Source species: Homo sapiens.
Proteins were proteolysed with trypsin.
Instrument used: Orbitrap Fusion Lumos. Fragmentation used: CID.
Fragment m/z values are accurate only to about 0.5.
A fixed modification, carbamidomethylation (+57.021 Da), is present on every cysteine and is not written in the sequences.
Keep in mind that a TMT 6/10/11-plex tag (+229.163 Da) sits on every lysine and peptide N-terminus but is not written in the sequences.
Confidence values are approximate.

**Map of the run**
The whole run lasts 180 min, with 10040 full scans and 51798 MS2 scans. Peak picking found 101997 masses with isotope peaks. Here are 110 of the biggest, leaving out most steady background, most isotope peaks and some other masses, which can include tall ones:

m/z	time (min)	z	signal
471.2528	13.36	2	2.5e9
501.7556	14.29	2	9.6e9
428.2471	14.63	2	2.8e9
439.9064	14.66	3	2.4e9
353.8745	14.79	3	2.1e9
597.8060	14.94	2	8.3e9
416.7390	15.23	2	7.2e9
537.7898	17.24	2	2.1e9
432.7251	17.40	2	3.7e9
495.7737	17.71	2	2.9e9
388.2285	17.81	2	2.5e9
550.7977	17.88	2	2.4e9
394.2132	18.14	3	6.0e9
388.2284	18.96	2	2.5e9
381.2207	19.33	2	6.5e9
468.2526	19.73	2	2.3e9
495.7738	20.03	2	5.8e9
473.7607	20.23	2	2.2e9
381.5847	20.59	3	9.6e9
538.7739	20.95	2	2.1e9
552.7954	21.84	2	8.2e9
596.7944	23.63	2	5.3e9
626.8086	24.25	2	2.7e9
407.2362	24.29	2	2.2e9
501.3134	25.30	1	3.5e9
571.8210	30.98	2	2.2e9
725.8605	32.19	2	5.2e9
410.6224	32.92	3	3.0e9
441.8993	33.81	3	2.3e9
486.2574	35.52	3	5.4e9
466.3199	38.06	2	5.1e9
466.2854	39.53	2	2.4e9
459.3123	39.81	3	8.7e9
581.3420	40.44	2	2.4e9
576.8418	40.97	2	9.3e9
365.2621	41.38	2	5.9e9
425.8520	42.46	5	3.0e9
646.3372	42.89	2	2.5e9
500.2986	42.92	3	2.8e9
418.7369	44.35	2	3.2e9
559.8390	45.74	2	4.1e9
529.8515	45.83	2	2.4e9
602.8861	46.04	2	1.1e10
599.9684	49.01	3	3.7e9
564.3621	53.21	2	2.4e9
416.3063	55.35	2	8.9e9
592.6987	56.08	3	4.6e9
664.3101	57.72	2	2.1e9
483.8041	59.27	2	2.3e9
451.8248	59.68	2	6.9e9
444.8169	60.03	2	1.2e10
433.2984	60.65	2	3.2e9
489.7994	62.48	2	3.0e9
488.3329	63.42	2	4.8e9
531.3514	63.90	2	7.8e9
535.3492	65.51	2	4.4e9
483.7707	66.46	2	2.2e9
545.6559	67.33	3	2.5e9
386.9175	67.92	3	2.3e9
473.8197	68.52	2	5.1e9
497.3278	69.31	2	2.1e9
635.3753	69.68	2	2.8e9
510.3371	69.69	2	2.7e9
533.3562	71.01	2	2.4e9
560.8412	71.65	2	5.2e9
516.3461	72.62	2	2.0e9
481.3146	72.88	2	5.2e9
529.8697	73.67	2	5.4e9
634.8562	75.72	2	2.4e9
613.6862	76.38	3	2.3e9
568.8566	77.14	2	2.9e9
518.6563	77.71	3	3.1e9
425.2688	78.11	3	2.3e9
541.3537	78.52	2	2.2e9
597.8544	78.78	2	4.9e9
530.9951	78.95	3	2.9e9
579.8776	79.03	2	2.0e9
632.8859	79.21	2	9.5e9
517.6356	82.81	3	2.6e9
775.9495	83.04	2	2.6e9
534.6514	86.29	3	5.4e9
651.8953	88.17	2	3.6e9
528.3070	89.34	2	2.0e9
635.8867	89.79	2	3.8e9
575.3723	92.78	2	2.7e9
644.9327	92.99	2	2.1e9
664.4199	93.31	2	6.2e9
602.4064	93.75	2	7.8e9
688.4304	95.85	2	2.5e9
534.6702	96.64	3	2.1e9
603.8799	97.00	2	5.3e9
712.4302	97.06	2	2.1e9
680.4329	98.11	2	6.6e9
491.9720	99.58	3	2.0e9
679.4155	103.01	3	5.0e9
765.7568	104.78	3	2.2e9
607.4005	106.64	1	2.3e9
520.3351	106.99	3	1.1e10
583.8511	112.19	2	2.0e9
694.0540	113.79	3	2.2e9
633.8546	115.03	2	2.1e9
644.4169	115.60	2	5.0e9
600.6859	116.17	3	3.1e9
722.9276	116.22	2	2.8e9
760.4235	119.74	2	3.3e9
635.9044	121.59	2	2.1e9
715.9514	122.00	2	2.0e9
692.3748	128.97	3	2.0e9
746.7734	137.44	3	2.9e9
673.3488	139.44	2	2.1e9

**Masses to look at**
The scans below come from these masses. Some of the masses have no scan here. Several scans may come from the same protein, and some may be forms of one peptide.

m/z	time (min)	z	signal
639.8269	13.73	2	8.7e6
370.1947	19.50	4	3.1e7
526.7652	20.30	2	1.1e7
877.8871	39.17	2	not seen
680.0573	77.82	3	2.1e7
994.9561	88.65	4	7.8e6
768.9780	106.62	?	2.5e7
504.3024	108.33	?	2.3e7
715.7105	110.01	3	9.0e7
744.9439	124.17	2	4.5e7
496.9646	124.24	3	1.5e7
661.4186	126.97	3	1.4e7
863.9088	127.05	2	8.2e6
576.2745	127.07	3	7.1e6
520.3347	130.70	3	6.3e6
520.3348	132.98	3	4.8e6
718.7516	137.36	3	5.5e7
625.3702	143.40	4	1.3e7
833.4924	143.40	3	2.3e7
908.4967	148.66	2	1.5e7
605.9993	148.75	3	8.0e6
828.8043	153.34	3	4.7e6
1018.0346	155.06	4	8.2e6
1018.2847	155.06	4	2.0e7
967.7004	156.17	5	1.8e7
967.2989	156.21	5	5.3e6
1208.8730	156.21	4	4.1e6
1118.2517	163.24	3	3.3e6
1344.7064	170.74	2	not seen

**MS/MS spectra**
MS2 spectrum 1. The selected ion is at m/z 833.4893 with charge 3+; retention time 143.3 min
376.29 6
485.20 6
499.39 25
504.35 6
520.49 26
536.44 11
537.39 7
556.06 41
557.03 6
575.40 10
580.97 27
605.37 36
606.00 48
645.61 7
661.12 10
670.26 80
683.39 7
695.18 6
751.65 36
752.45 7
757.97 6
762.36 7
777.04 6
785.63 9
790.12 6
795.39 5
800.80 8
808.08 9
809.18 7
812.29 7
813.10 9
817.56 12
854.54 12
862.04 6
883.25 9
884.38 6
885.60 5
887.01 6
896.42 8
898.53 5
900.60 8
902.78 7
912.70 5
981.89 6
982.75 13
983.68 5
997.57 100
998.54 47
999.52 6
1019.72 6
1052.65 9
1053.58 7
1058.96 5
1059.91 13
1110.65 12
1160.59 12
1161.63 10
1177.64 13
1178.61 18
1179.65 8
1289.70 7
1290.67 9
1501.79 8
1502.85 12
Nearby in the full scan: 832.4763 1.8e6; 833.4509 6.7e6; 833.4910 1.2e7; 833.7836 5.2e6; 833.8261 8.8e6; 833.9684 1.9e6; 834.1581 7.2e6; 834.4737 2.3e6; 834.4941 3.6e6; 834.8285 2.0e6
Fragment matches:
- y1 +K, 376.29
- y2 +Q, 504.35
- y3 +A, 575.40
- y5 +PI, 785.63
- y6 +D, 900.60
- y7 +P, 997.57
- y7 2+, 499.39
- y8 +Y, 1160.59
- y8 2+, 580.97
- y9 +E, 1289.70
- y9 2+, 645.61
- b6, 854.54
- b7 +Q, 982.75
- b8 2+ +G, 520.49
- b9 +A, 1110.65
- b9 2+, 556.06
- b10 2+ +V, 605.37
- b11 2+ +E, 670.26
- b12 +Y, 1501.79
- b12 2+, 751.65
- b11-H2O 2+, 661.12
- b7 iso1, 983.68
- y7 iso1, 998.54
- y8 iso1, 1161.63
Peptide matches:
1. VLVTVIQGAVEYPDPIAQK: 0.99
Source protein: Exportin-T (XPOT, O43592)

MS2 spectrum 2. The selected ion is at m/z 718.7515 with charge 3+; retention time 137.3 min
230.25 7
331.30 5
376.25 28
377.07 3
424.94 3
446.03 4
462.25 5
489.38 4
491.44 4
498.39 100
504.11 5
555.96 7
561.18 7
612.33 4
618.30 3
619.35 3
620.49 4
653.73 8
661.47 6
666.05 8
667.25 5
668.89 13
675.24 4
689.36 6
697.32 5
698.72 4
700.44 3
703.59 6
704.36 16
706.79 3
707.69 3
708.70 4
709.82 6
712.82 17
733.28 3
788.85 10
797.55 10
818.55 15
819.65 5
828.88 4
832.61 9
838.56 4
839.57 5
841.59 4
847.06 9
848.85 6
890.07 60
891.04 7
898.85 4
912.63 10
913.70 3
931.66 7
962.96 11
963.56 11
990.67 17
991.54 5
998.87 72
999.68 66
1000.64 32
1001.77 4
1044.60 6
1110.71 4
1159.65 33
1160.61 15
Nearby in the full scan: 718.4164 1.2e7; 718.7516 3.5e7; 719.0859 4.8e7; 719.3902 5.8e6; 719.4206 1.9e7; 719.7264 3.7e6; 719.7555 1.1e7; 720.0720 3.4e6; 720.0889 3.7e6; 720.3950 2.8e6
Fragment matches:
- y1 +K, 376.25
- y2 +D, 491.44
- y4 2+ +FK, 498.39
- y5 +D, 1110.71
- y7 2+ +LL, 668.89
- y9 2+ +QE, 797.55
- y10 2+ +V, 847.06
- y11 2+ +M, 912.63
- b1 +T, 331.30
- b2 +M, 462.25
- b4 +VQ, 689.36
- b5 +E, 818.55
- b6 +L, 931.66
- b7 +L, 1044.60
- b8 +D, 1159.65
- b10 2+ +FK, 832.61
- b11 2+ +D, 890.07
- y9-H2O 2+ or y9-NH3 2+, 788.85
- precursor-H2O 3+, 712.82
- y1 iso1, 377.07
- b5 iso1, 819.65
- b8 iso1, 1160.61
Peptide matches:
1. TMVQELLDFKDK: 0.99
Source protein: Cullin-4B (CUL4B, Q13620)

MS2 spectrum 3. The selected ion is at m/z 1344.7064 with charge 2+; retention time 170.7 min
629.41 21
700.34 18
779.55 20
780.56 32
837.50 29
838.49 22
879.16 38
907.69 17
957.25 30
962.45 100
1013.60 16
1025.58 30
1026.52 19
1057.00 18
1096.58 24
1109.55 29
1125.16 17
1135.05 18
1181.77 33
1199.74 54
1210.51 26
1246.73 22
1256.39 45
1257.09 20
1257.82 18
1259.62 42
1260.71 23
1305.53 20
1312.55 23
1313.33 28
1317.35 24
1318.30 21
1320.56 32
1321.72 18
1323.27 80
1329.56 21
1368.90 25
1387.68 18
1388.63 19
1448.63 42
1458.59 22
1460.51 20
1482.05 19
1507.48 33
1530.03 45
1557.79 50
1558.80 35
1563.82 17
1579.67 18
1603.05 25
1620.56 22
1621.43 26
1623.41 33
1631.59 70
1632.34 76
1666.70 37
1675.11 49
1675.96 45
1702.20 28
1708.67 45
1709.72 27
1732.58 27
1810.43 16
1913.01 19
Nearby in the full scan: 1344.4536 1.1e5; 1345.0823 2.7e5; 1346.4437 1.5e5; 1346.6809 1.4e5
Fragment matches: no ion series assigned
Peptide matches: unidentified

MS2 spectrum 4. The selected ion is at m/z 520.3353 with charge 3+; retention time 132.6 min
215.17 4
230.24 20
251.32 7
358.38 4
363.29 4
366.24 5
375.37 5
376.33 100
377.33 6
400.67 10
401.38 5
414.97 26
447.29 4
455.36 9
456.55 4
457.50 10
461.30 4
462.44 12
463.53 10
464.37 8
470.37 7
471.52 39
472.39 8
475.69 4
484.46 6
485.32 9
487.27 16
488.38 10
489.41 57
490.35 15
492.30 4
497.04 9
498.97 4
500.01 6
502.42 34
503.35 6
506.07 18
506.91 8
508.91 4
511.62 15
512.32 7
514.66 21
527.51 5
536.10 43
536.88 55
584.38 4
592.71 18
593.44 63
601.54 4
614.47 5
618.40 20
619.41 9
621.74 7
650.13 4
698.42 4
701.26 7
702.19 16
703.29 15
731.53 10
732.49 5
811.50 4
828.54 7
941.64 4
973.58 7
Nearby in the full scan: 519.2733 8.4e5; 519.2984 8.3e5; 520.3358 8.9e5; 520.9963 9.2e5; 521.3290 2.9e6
Fragment matches: no ion series assigned
Peptide matches: none found

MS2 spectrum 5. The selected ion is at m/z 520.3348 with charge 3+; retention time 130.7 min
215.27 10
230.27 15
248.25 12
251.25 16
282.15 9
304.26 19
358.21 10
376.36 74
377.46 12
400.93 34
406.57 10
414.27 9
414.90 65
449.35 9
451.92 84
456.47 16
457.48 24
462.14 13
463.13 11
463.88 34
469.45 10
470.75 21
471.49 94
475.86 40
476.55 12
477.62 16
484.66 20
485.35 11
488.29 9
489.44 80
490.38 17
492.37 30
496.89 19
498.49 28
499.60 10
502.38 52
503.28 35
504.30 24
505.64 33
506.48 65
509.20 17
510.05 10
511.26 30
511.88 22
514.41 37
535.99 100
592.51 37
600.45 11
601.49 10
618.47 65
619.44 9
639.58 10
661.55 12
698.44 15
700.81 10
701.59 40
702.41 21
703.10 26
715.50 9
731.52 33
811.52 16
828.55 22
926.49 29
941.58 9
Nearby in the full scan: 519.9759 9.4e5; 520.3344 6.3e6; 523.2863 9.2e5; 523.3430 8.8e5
Fragment matches:
- y1 +K, 376.36
- y2 +L, 489.44
- y3 +E, 618.47
- y4 +I, 731.52
- b5, 715.50
- b6 +I, 828.55
- b6 2+, 414.90
- b7 +I, 941.58
- b8 2+ +E, 535.99
- b9 2+ +L, 592.51
- y3-H2O, 600.45
- b5 2+ or y1-H2O, 358.21
- b7 2+ or y2-H2O, 471.49
- precursor-H2O 3+, 514.41
- y1 iso1, 377.46
- y2 iso1, 490.38
- y3 iso1, 619.44
Peptide matches:
1. TGLGR[+0.9840]IIELK: 0.35
2. TGLGR[+0.9840]LIELK: 0.35
Mass alone cannot separate the I and L versions.
Source protein: DNA repair protein RAD50 (RAD50, Q92878) (or a close relative), if the peptide is right

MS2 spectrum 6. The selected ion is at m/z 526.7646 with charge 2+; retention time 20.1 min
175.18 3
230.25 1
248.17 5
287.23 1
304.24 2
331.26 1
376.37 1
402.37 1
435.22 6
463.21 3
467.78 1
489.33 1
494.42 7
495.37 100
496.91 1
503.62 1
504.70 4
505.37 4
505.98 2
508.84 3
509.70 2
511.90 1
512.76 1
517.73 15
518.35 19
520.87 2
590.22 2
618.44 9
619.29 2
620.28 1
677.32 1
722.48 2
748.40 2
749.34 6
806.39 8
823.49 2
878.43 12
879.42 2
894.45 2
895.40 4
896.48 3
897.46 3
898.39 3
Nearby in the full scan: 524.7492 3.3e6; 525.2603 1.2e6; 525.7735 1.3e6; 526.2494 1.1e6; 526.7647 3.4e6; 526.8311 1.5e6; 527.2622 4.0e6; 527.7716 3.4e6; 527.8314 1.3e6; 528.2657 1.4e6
Fragment matches:
- y1 +R, 175.18
- y2 +E, 304.24
- y3 +M, 435.22
- y6 +ASE, 722.48
- b4, 618.44
- b5 +M, 749.34
- b6 +E, 878.43
- precursor-H2O 2+, 517.73
- b4 iso1, 619.29
- b6 iso1, 879.42
Peptide matches:
1. TASEMER: 0.99
Source protein: Activating molecule in BECN1-regulated autophagy protein 1 (AMBRA1, Q9C0C7)

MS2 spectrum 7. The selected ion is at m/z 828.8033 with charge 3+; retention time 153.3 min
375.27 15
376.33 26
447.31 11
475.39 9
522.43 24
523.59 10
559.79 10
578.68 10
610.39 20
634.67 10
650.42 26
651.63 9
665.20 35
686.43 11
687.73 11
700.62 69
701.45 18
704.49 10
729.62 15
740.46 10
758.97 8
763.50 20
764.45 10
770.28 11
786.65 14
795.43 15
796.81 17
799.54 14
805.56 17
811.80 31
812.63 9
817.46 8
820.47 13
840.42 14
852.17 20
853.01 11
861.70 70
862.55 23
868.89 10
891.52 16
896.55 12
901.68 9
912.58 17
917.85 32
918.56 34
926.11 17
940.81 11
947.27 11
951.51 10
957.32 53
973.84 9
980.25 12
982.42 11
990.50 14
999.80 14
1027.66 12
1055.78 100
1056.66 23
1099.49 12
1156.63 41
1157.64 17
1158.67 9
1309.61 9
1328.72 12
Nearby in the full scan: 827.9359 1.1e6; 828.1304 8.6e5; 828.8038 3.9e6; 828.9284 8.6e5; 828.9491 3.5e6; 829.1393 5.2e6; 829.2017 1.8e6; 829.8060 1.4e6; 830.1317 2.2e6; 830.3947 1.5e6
Fragment matches:
- y3 +SLR, 375.27
- y4 +F, 522.43
- y5 +Q, 650.42
- y6 +I, 763.50
- y7 +V, 862.55
- y8 +Q, 990.50
- y11 +PLQ, 1328.72
- y11 2+, 665.20
- y12 2+ +E, 729.62
- y16 2+, 957.32
- b5, 686.43
- b6 +I, 799.54
- b7 +I, 912.58
- b8 +D, 1027.66
- b9 +E, 1156.63
- b13 2+, 811.80
- b14 2+ +V, 861.70
- b15 2+ +I, 917.85
- b16 2+ +Q, 982.42
- b17 2+ +F, 1055.78
- y4 iso1, 523.59
- y6 iso1, 764.45
- b9 iso1, 1157.64
Peptide matches:
1. LTGANIIDEPLQQVIQFSLR: 0.99
Source protein: Sorting nexin-13 (SNX13, Q9Y5W8)

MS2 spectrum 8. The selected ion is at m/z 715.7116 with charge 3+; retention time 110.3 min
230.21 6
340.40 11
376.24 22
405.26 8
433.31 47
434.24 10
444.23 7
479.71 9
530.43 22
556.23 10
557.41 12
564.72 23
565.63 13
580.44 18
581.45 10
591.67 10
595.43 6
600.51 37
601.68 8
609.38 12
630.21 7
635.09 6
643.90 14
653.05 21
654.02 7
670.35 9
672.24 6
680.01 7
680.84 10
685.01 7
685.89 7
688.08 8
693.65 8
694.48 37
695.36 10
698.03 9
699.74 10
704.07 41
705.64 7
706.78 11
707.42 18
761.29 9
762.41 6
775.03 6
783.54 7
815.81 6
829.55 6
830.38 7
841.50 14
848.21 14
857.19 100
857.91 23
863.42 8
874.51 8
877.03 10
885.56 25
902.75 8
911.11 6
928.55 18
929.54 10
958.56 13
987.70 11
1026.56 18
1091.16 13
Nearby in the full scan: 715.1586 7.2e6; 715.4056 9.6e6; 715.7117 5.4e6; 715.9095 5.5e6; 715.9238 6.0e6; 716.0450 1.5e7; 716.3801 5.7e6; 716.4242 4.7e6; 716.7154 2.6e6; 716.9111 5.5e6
Fragment matches:
- y1 +K, 376.24
- y2 +G, 433.31
- y3 +F, 580.44
- y4 +N, 694.48
- y5 +F, 841.50
- y6 +S, 928.55
- b6, 830.38
- b7 2+ +G, 444.23
- b8 +A, 958.56
- b8 2+, 479.71
- b9 2+ +T, 530.43
- b11 2+ +SA, 609.38
- b12 2+ +S, 653.05
- b14 2+ +FN, 783.54
- b15 2+ +F, 857.19
- b16 2+ +G, 885.56
- b11-H2O 2+, 600.51
- b12-H2O 2+, 643.90
- y2 iso1, 434.24
- y4 iso1, 695.36
- y6 iso1, 929.54
Peptide matches:
1. TDPSSLGATSASFNFGK: 0.99
Source protein: Nuclear pore complex protein Nup50 (NUP50, Q9UKX7)

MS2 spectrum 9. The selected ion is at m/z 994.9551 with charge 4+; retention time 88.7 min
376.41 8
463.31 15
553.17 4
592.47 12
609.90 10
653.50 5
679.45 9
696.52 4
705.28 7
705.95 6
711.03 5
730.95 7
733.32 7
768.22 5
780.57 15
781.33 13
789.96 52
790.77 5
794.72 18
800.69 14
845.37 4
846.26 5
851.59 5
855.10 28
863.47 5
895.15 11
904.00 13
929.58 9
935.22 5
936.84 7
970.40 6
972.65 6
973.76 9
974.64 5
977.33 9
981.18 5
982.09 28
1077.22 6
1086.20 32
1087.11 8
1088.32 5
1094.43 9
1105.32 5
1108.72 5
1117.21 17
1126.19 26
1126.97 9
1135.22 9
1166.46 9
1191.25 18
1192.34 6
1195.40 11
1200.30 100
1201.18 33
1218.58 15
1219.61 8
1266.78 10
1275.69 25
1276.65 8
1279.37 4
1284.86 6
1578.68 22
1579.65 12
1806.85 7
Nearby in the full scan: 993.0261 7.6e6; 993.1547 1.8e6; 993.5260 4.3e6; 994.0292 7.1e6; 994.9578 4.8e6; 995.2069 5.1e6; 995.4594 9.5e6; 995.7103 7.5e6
Fragment matches:
- y1 +K, 376.41
- y2 +S, 463.31
- y3 +E, 592.47
- y4 +S, 679.45
- y5 +T, 780.57
- y6 +A, 851.59
- y12 2+, 705.28
- y15 2+ +PTT, 855.10
- y19 2+, 1086.20
- y21 2+ +PM, 1200.30
- y23 2+ +GT, 1279.37
- b6, 863.47
- b9 +QNL, 1218.58
- b9 2+, 609.90
- b13, 1578.68
- b13 2+, 789.96
- b15 +PM, 1806.85
- b15 2+, 904.00
- b19 2+, 1135.22
- b22 2+ +PTT, 1284.86
- y21-H2O 2+, 1191.25
- b6-H2O, 845.37
- b19-H2O 2+, 1126.19
- b22-H2O 2+, 1275.69
- b9 iso1, 1219.61
- b13 iso1, 1579.65
Peptide matches:
1. SNDSTEQNLSDGTPMPDSYPTTPSSTDAATSESK: 0.90
Source protein: E3 ubiquitin-protein ligase HUWE1 (HUWE1, Q7Z6Z7)

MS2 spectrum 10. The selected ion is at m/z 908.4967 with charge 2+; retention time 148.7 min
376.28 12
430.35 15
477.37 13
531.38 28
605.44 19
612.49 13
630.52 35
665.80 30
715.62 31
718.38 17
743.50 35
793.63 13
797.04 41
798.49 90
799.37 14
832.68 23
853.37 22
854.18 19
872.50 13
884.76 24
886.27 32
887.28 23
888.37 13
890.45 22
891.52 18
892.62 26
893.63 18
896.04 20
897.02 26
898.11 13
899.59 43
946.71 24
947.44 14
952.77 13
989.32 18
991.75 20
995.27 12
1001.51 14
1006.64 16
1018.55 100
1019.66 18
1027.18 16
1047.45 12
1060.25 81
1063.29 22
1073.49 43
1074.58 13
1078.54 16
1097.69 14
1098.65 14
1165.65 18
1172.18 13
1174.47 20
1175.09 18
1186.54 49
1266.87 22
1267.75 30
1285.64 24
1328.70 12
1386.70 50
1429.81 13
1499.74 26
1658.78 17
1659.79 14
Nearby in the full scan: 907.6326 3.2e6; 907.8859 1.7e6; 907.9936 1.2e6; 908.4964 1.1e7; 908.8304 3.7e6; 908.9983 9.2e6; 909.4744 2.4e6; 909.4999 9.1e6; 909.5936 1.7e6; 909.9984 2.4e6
Fragment matches:
- y6, 798.49
- y8 +CD, 1073.49
- y9 +I, 1186.54
- y10 +V, 1285.64
- y11 +T, 1386.70
- y12 +I, 1499.74
- b2 +SI, 430.35
- b3 +T, 531.38
- b4 +V, 630.52
- b5 +I, 743.50
- b7 +CD, 1018.55
- b8 +F, 1165.65
- b9 +Y, 1328.70
- b4-H2O, 612.49
- precursor-H2O 2+, 899.59
- y6 iso1, 799.37
- b7 iso1, 1019.66
- y8 iso1, 1074.58
Peptide matches:
1. SITVICDFYSLIR: 0.99
Source protein: Inactive hydroxysteroid dehydrogenase-like protein 1 (HSDL1, Q3SXM5)

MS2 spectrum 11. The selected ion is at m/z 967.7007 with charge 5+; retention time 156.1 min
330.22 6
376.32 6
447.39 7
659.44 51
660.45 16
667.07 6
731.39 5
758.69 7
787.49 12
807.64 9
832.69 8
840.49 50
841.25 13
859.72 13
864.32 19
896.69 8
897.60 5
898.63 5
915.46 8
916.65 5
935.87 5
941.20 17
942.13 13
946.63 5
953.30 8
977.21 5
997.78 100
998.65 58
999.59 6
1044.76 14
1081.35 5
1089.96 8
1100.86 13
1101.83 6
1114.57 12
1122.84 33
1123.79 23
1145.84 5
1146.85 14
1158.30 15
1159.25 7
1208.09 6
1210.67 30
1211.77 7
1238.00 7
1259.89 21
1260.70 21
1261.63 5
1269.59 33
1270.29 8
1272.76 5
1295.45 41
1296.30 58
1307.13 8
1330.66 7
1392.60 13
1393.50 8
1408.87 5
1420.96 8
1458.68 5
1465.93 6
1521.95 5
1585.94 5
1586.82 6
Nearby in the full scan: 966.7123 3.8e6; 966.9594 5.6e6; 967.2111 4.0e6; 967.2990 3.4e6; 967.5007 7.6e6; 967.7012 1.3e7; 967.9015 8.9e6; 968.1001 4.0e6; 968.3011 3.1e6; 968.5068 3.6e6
Fragment matches:
- y1 +K, 376.32
- y2 +A, 447.39
- y4 +PD, 659.44
- y4 2+, 330.22
- y5 +Q, 787.49
- y6 +Q, 915.46
- y12 2+, 832.69
- y13 2+ +Q, 896.69
- y17 2+, 1122.84
- y18 2+ +A, 1158.30
- b9 2+, 667.07
- b10 2+ +Q[+0.9840], 731.39
- b12 2+ +QE, 859.72
- b14 2+ +YL, 997.78
- b16 2+ +PS, 1089.96
- b17 2+ +L, 1146.85
- b18 2+ +Q, 1210.67
- b20 2+ +VA, 1295.45
- b22 2+ +PE, 1408.87
- b24 2+ +II, 1521.95
- b25 2+ +Q, 1585.94
- y4 iso1, 660.45
- y6 iso1, 916.65
Peptide matches:
1. RGPECVQYLQ[+0.9840]QEYLPSLQVAPEIIQEFCQALQQPDAK via the M+1 peak: 0.35
2. RGPECVQ[+0.9840]YLQQEYLPSLQVAPEIIQEFCQALQQPDAK via the M+1 peak: 0.35
3. RGPECVQYLQQ[+0.9840]EYLPSLQVAPEIIQEFCQALQQPDAK via the M+1 peak: 0.10
4. RGPECVQYLQQEYLPSLQVAPEIIQEFCQALQQPDAK via the M+2 peak: 0.05
A deamidated peptide is hard to tell from a heavier isotope of the unmodified one.
Source protein: Exportin-T (XPOT, O43592)

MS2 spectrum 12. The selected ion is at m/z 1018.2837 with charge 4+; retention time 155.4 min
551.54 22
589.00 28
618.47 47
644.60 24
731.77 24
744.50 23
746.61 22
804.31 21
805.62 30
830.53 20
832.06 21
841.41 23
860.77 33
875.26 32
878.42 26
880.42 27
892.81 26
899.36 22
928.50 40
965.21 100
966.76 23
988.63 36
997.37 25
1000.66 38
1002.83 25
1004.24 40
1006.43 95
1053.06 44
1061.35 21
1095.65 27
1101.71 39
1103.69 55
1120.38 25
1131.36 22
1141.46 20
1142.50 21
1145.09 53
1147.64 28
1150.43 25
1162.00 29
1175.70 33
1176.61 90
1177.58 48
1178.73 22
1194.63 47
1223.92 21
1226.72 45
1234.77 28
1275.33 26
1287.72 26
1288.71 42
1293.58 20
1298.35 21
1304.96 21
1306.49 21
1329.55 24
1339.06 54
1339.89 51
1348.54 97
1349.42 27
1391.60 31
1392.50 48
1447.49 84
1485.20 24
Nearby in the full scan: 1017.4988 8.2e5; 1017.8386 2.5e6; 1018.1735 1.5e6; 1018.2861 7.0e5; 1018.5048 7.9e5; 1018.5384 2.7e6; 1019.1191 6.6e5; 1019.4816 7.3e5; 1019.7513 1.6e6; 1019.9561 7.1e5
Fragment matches:
- y8, 1176.61
- y8 2+, 589.00
- y10 2+ +EK, 832.06
- y16 2+, 1162.00
- y19 2+ +PFE, 1348.54
- y19 3+, 899.36
- y20 2+ +S, 1391.60
- y20 3+, 928.50
- y21 2+ +W, 1485.20
- y25 3+, 1147.64
- b5, 744.50
- b6 +P, 841.41
- b7 +F, 988.63
- b8 +L, 1101.71
- b9 +W, 1287.72
- b18 2+, 1175.70
- b21 2+ +GEK, 1447.49
- y8 iso1, 1177.58
Peptide matches:
1. SLSLNPFLWSPFESLCEIGEKPDPDQTFK via the M+1 peak: 0.55
2. SLSLNPFLWSPFESLCEIGEKPDPDQ[+0.9840]TFK: 0.30
A deamidated peptide is hard to tell from a heavier isotope of the unmodified one.
Source protein: Cell division cycle protein 27 homolog (CDC27, P30260)

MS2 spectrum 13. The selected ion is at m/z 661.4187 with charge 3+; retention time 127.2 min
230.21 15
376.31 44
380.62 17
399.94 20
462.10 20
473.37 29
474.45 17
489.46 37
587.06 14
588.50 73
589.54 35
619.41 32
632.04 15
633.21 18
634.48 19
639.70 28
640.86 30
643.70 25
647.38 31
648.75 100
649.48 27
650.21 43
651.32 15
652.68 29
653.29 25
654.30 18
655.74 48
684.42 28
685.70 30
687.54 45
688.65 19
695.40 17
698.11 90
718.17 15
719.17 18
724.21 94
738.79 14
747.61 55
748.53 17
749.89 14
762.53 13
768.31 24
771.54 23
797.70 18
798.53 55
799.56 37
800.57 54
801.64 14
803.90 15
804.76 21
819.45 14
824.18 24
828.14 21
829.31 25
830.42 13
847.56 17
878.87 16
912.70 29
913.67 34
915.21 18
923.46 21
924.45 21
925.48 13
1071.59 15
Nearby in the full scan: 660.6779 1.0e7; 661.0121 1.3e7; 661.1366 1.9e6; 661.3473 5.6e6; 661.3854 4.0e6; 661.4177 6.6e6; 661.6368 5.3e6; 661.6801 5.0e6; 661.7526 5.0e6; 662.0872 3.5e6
Fragment matches:
- y1 +K, 376.31
- y2 +L, 489.46
- y3 +V, 588.50
- y4 +V, 687.54
- y9 2+, 650.21
- b4, 684.42
- b5 +Y, 847.56
- b9 2+, 648.75
- b10 2+ +V, 698.11
- b11 2+ +V, 747.61
- precursor-H2O 3+, 655.74
- y3 iso1, 589.54
- y4 iso1, 688.65
Peptide matches:
1. VIIEYPTLHVVLK: 0.98
Source protein: Box C/D snoRNA protein 1 (ZNHIT6, Q9NWK9)

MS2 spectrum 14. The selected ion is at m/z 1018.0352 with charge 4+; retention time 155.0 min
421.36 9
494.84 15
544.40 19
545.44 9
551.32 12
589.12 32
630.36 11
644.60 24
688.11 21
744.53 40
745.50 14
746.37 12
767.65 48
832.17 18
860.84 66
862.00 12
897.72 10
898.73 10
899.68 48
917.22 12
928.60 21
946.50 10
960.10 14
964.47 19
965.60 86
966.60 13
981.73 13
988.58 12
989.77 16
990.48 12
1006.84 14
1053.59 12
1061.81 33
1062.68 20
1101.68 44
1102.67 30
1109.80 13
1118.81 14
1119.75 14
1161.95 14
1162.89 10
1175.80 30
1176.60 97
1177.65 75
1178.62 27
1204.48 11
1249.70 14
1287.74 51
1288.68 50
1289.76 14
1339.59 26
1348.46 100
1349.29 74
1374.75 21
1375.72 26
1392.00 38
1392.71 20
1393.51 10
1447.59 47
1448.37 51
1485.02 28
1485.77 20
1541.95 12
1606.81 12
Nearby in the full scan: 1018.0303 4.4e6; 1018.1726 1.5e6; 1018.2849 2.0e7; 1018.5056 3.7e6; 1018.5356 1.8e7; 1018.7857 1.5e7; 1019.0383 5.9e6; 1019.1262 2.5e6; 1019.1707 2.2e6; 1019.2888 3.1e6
Fragment matches:
- y6, 964.47
- y8 +PD, 1176.60
- y8 2+, 589.12
- y9 2+ +K, 767.65
- y10 2+ +E, 832.17
- y12 2+ +IG, 917.22
- y13 2+ +E, 981.73
- y14 2+ +C, 1061.81
- y16 2+ +SL, 1161.95
- y19 2+ +PFE, 1348.46
- y20 2+ +S, 1392.00
- y21 2+ +W, 1485.02
- y21 3+, 990.48
- b4, 630.36
- b5 +N, 744.53
- b7 +PF, 988.58
- b8 +L, 1101.68
- b9 +W, 1287.74
- b10 +S, 1374.75
- b18 2+, 1175.80
- b19 2+ +G, 1204.48
- b21 2+ +EK, 1447.59
- y6-H2O, 946.50
- b15-H2O 2+, 965.60
- b5 iso1, 745.50
- b8 iso1, 1102.67
- y8 iso1, 1177.65
- b9 iso1, 1288.68
Peptide matches:
1. SLSLNPFLWSPFESLCEIGEKPDPDQTFK: 0.99
Source protein: Cell division cycle protein 27 homolog (CDC27, P30260)

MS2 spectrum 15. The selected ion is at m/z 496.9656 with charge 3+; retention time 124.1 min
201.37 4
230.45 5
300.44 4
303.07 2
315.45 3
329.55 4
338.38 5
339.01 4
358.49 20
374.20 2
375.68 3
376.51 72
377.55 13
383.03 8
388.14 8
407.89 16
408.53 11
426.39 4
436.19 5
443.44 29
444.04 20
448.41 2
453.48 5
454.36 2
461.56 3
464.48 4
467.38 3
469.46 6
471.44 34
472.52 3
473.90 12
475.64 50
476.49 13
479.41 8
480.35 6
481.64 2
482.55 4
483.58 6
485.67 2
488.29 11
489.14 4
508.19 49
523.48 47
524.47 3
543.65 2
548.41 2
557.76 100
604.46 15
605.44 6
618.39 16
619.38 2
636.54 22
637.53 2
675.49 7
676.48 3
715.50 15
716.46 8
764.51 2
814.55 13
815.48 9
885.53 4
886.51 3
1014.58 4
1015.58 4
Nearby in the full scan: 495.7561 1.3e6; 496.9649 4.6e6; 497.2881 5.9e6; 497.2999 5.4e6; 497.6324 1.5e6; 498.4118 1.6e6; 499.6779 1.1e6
Fragment matches:
- y1 +K, 376.51
- y2 +V, 475.64
- y3 +E, 604.46
- y4 +A, 675.49
- y4 2+, 338.38
- b4, 715.50
- b4 2+, 358.49
- b5 +V, 814.55
- b5 2+, 407.89
- b6 +A, 885.53
- b6 2+, 443.44
- b7 +E, 1014.58
- b7 2+, 508.19
- b8 2+ +V, 557.76
- y1 iso1, 377.55
- y2 iso1, 476.49
- y3 iso1, 605.44
- y4 iso1, 676.48
- b4 iso1, 716.46
Peptide matches:
1. WDAIVAEVK: 0.99
Source protein: Utrophin (UTRN, P46939)

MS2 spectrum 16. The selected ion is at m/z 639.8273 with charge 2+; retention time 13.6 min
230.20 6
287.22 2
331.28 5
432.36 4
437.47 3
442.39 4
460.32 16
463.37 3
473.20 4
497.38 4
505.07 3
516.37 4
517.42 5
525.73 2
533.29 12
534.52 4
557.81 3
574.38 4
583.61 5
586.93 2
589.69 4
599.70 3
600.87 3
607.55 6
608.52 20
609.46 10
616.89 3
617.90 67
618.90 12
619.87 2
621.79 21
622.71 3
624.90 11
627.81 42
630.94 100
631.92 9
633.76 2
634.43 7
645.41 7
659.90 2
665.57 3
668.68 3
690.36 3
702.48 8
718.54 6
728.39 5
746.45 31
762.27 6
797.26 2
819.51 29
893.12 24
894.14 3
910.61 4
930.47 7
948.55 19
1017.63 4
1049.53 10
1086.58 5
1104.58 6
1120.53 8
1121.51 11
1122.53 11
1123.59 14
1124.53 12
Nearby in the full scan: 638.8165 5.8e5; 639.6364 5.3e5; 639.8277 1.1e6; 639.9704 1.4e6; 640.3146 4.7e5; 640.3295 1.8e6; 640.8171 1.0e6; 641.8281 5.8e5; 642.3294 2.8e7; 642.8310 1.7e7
Fragment matches:
- y5, 533.29
- y6 +T, 634.43
- y8 +GQ, 819.51
- y9 +E, 948.55
- b1 +T, 331.28
- b2 +E, 460.32
- b3 +G, 517.42
- b4 +Q, 645.41
- b5 +T, 746.45
- b8 +PSS, 1017.63
- b9 +S, 1104.58
- y5-NH3, 516.37
- b2-H2O, 442.39
- b5-H2O, 728.39
- b9-H2O, 1086.58
- a2, 432.36
- precursor-H2O 2+, 630.94
Peptide matches:
1. TEGQTPSSSR: 0.99
Source protein: Activating molecule in BECN1-regulated autophagy protein 1 (AMBRA1, Q9C0C7)

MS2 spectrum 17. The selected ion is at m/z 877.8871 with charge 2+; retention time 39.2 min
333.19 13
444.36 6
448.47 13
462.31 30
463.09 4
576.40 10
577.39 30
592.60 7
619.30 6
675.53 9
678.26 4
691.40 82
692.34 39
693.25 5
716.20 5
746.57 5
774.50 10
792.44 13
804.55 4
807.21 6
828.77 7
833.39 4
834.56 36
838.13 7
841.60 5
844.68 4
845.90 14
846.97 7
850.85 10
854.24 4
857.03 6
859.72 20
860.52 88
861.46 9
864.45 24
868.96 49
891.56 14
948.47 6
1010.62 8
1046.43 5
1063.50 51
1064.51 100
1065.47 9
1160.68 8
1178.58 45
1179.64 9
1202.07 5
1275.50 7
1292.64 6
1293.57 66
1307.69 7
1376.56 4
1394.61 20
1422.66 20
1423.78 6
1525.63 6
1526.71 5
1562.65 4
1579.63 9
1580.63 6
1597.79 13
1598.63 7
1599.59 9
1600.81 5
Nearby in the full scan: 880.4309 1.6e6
Fragment matches:
- y4, 462.31
- y5 +D, 577.39
- y8 +GDD, 864.45
- y10 +TV, 1064.51
- y13 +GAD, 1307.69
- y14 +S, 1394.61
- b2 +MS, 448.47
- b4 +GA, 576.40
- b5 +D, 691.40
- b6 +T, 792.44
- b7 +V, 891.56
- b8 +G, 948.47
- b9 +D, 1063.50
- b10 +D, 1178.58
- b11 +D, 1293.57
- b12 +E, 1422.66
- y4-H2O, 444.36
- y10-H2O, 1046.43
- y14-H2O, 1376.56
- b6-H2O, 774.50
- b10-H2O, 1160.68
- b11-H2O, 1275.50
- b14-H2O, 1562.65
- y3 or a1, 333.19
- precursor-H2O 2+, 868.96
- y10 iso1, 1065.47
- b12 iso1, 1423.78
Peptide matches:
1. MSGADTVGDDDEASR: 0.99
Source protein: Regulator of G-protein signaling 3 (RGS3, P49796)

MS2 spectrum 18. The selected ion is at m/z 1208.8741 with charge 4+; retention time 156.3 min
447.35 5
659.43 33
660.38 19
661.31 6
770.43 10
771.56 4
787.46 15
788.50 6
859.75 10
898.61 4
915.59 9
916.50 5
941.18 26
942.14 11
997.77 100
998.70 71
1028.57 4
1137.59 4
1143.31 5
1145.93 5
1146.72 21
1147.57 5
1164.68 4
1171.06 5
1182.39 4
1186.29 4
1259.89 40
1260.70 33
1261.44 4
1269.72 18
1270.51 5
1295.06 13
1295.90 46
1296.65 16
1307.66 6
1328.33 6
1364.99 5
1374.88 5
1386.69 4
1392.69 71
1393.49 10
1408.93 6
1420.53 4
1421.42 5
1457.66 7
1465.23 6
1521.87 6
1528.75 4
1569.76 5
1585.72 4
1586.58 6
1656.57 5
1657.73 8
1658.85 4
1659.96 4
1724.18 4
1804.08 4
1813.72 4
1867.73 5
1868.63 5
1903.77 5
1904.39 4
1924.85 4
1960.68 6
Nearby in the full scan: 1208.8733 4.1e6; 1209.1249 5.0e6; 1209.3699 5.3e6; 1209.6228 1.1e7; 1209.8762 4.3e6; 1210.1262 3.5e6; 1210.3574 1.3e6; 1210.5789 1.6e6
Fragment matches:
- y2 +AK, 447.35
- y4 +PD, 659.43
- y5 +Q, 787.46
- y6 +Q, 915.59
- y7 +L, 1028.57
- y21 2+, 1328.33
- y23 2+ +PS, 1420.53
- b12 2+, 859.75
- b13 2+ +Y, 941.18
- b14 2+ +L, 997.77
- b19 2+, 1259.89
- b20 2+ +A, 1295.06
- b29 2+, 1867.73
- y5-NH3, 770.43
- y5-NH3 iso1, 771.56
- y5 iso1, 788.50
- y6 iso1, 916.50
Peptide matches:
1. RGPECVQYLQQEYLPSLQVAPEIIQEFCQALQQPDAK: 0.90
Source protein: Exportin-T (XPOT, O43592)

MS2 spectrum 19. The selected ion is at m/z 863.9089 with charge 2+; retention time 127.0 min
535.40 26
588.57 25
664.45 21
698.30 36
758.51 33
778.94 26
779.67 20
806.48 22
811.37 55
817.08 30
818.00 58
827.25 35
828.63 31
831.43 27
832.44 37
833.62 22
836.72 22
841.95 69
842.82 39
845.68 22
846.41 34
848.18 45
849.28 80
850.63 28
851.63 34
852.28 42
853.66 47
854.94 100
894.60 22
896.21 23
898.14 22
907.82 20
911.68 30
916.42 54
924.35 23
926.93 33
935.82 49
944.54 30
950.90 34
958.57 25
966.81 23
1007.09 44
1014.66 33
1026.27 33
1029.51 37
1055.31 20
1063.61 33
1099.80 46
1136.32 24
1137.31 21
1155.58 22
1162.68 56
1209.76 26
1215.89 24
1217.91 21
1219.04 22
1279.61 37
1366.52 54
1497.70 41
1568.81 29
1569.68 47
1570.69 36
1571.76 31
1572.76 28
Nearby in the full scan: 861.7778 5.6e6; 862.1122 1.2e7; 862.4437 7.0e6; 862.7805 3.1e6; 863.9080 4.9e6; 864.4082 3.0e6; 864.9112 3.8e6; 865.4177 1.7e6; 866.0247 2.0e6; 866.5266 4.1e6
Fragment matches:
- y5, 664.45
- y6 +F, 811.37
- y7 +F, 958.57
- y8 +A, 1029.51
- y10 +SY, 1279.61
- y11 +S, 1366.52
- b3 +MSS, 535.40
- b4 +Y, 698.30
- b6 +AF, 916.42
- b7 +F, 1063.61
- b8 +V, 1162.68
- precursor-H2O 2+, 854.94
Peptide matches:
1. MSSYAFFVQ[+0.9840]TCR: 0.95
Source protein: High mobility group protein B1 (HMGB1, P09429) (or a close relative)

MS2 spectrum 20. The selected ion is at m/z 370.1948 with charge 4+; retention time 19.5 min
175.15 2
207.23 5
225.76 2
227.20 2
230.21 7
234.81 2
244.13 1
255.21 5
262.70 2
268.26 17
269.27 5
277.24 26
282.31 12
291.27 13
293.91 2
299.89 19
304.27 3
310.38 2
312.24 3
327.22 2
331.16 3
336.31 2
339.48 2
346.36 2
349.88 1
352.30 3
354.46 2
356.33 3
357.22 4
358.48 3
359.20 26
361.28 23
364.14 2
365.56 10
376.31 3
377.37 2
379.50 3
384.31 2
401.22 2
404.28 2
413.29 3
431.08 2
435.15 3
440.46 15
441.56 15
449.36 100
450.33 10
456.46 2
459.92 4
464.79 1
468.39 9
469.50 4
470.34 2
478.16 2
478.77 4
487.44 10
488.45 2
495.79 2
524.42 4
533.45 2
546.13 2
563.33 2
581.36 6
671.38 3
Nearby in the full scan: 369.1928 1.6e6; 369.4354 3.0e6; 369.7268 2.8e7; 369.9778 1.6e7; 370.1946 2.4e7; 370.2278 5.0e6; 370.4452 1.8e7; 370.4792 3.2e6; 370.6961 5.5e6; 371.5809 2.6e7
Fragment matches:
- y2 +HR, 312.24
- y3 +T, 413.29
- y5 +EE, 671.38
- y7 2+ +PE, 449.36
- y7 3+, 299.89
- b2 +HT, 468.39
- b3 +I, 581.36
- b3 2+, 291.27
- b7 2+, 533.45
- b3-H2O, 563.33
- y7-H2O 2+ or a2, 440.46
Peptide matches:
1. HTIPEEETHR: 0.99
Source protein: Protein unc-13 homolog D (UNC13D, Q70J99)

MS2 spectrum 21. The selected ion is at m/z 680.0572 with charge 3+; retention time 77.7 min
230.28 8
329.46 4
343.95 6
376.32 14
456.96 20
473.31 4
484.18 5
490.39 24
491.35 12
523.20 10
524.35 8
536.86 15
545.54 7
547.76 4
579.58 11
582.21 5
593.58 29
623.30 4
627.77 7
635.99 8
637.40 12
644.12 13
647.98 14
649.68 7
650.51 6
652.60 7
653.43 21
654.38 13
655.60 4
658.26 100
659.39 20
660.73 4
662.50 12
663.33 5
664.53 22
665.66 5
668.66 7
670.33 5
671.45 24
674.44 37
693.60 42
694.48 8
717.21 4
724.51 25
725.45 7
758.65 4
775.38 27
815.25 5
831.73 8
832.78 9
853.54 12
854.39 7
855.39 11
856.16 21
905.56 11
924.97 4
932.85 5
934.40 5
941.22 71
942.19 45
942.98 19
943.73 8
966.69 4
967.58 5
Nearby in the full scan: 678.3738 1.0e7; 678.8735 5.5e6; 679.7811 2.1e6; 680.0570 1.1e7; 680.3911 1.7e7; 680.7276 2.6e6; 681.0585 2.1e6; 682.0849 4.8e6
Fragment matches: no ion series assigned
Peptide matches: unknown

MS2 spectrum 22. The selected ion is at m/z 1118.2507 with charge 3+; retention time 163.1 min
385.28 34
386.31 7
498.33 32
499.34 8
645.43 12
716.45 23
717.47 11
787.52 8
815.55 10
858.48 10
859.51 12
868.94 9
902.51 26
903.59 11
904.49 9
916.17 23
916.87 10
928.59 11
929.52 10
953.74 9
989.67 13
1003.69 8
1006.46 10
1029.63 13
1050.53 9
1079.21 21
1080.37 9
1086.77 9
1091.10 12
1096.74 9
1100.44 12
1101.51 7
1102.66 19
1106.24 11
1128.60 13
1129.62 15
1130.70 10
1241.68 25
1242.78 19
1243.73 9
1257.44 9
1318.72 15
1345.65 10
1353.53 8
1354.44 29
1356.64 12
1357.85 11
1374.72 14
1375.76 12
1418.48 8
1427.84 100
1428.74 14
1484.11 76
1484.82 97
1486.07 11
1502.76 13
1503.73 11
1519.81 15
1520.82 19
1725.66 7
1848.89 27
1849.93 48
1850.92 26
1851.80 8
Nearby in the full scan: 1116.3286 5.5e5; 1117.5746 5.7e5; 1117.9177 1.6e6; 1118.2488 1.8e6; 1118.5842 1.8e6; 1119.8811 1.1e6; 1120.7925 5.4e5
Fragment matches:
- y3 +PLR, 385.28
- y4 +L, 498.33
- y5 +F, 645.43
- y6 +A, 716.45
- y8 +GE, 902.51
- y12, 1374.72
- y14 +GA, 1502.76
- b6, 815.55
- b7 +L, 928.59
- b8 +T, 1029.63
- b9 +V, 1128.60
- b12 +LDY, 1519.81
- b14 2+ +DT, 868.94
- b15 +L, 1848.89
- b16 2+ +G, 953.74
- b24 2+, 1353.53
- b26 2+ +FL, 1484.11
- a6, 787.52
- b15-H2O 2+ or y17 2+, 916.17
- b10 or y11-H2O, 1241.68
- y12-H2O or b11, 1356.64
- y3 iso1, 386.31
- y4 iso1, 499.34
- y6 iso1, 717.47
- y8 iso1, 903.59
- y12 iso1, 1375.76
- y14 iso1, 1503.73
Peptide matches:
1. AGACLLLTVLDYDTLGADDLEGEAFLPLR via the M+2 peak: 0.99
Source protein: Protein unc-13 homolog D (UNC13D, Q70J99)

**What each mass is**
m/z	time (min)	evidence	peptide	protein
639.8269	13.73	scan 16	TEGQTPSSSR	AMBRA1
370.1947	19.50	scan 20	HTIPEEETHR	UNC13D
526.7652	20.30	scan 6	TASEMER	AMBRA1
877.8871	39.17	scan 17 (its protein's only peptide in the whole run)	MSGADTVGDDDEASR	RGS3 (rests on one peptide)
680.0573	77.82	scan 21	unlabelled	-
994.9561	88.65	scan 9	SNDSTEQNLSDGTPMPDSYPTTPSSTDAATSESK	HUWE1
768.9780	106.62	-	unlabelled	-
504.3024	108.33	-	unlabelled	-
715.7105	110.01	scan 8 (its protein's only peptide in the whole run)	TDPSSLGATSASFNFGK	NUP50 (rests on one peptide)
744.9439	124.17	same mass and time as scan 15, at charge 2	WDAIVAEVK	UTRN
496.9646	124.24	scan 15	WDAIVAEVK	UTRN
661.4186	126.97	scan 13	VIIEYPTLHVVLK	ZNHIT6
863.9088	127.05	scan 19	MSSYAFFVQ[+0.9840]TCR	HMGB1 (or a close relative)
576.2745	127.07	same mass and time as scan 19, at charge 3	MSSYAFFVQ[+0.9840]TCR	HMGB1 (or a close relative)
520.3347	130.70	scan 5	TGLGR[+0.9840]IIELK (only a guess)	RAD50 (or a close relative), if the peptide is right
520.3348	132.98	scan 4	unlabelled	-
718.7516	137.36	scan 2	TMVQELLDFKDK	CUL4B
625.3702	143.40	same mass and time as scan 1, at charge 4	VLVTVIQGAVEYPDPIAQK	XPOT
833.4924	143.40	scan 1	VLVTVIQGAVEYPDPIAQK	XPOT
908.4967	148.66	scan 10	SITVICDFYSLIR	HSDL1
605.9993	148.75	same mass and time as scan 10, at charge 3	SITVICDFYSLIR	HSDL1
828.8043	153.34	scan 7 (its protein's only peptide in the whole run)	LTGANIIDEPLQQVIQFSLR	SNX13 (rests on one peptide)
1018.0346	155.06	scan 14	SLSLNPFLWSPFESLCEIGEKPDPDQTFK	CDC27
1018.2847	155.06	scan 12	SLSLNPFLWSPFESLCEIGEKPDPDQTFK via the M+1 peak (uncertain)	CDC27
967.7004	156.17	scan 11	RGPECVQYLQ[+0.9840]QEYLPSLQVAPEIIQEFCQALQQPDAK via the M+1 peak (uncertain)	XPOT
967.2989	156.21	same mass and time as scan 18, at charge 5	RGPECVQYLQQEYLPSLQVAPEIIQEFCQALQQPDAK	XPOT
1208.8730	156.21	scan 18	RGPECVQYLQQEYLPSLQVAPEIIQEFCQALQQPDAK	XPOT
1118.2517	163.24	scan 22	AGACLLLTVLDYDTLGADDLEGEAFLPLR via the M+2 peak	UNC13D
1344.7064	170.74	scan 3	unlabelled	-

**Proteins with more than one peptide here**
- Scans 1, 11 and 18: 2 peptides of Exportin-T (XPOT, O43592). These scans cover residues 825-843 and 911-947 of its 962 residues.
- Scans 6 and 16: 2 peptides of Activating molecule in BECN1-regulated autophagy protein 1 (AMBRA1, Q9C0C7). These scans cover residues 176-182 and 622-631 of its 1298 residues.
- Scans 20 and 22: 2 peptides of Protein unc-13 homolog D (UNC13D, Q70J99). These scans cover residues 163-172 and 995-1023 of its 1090 residues.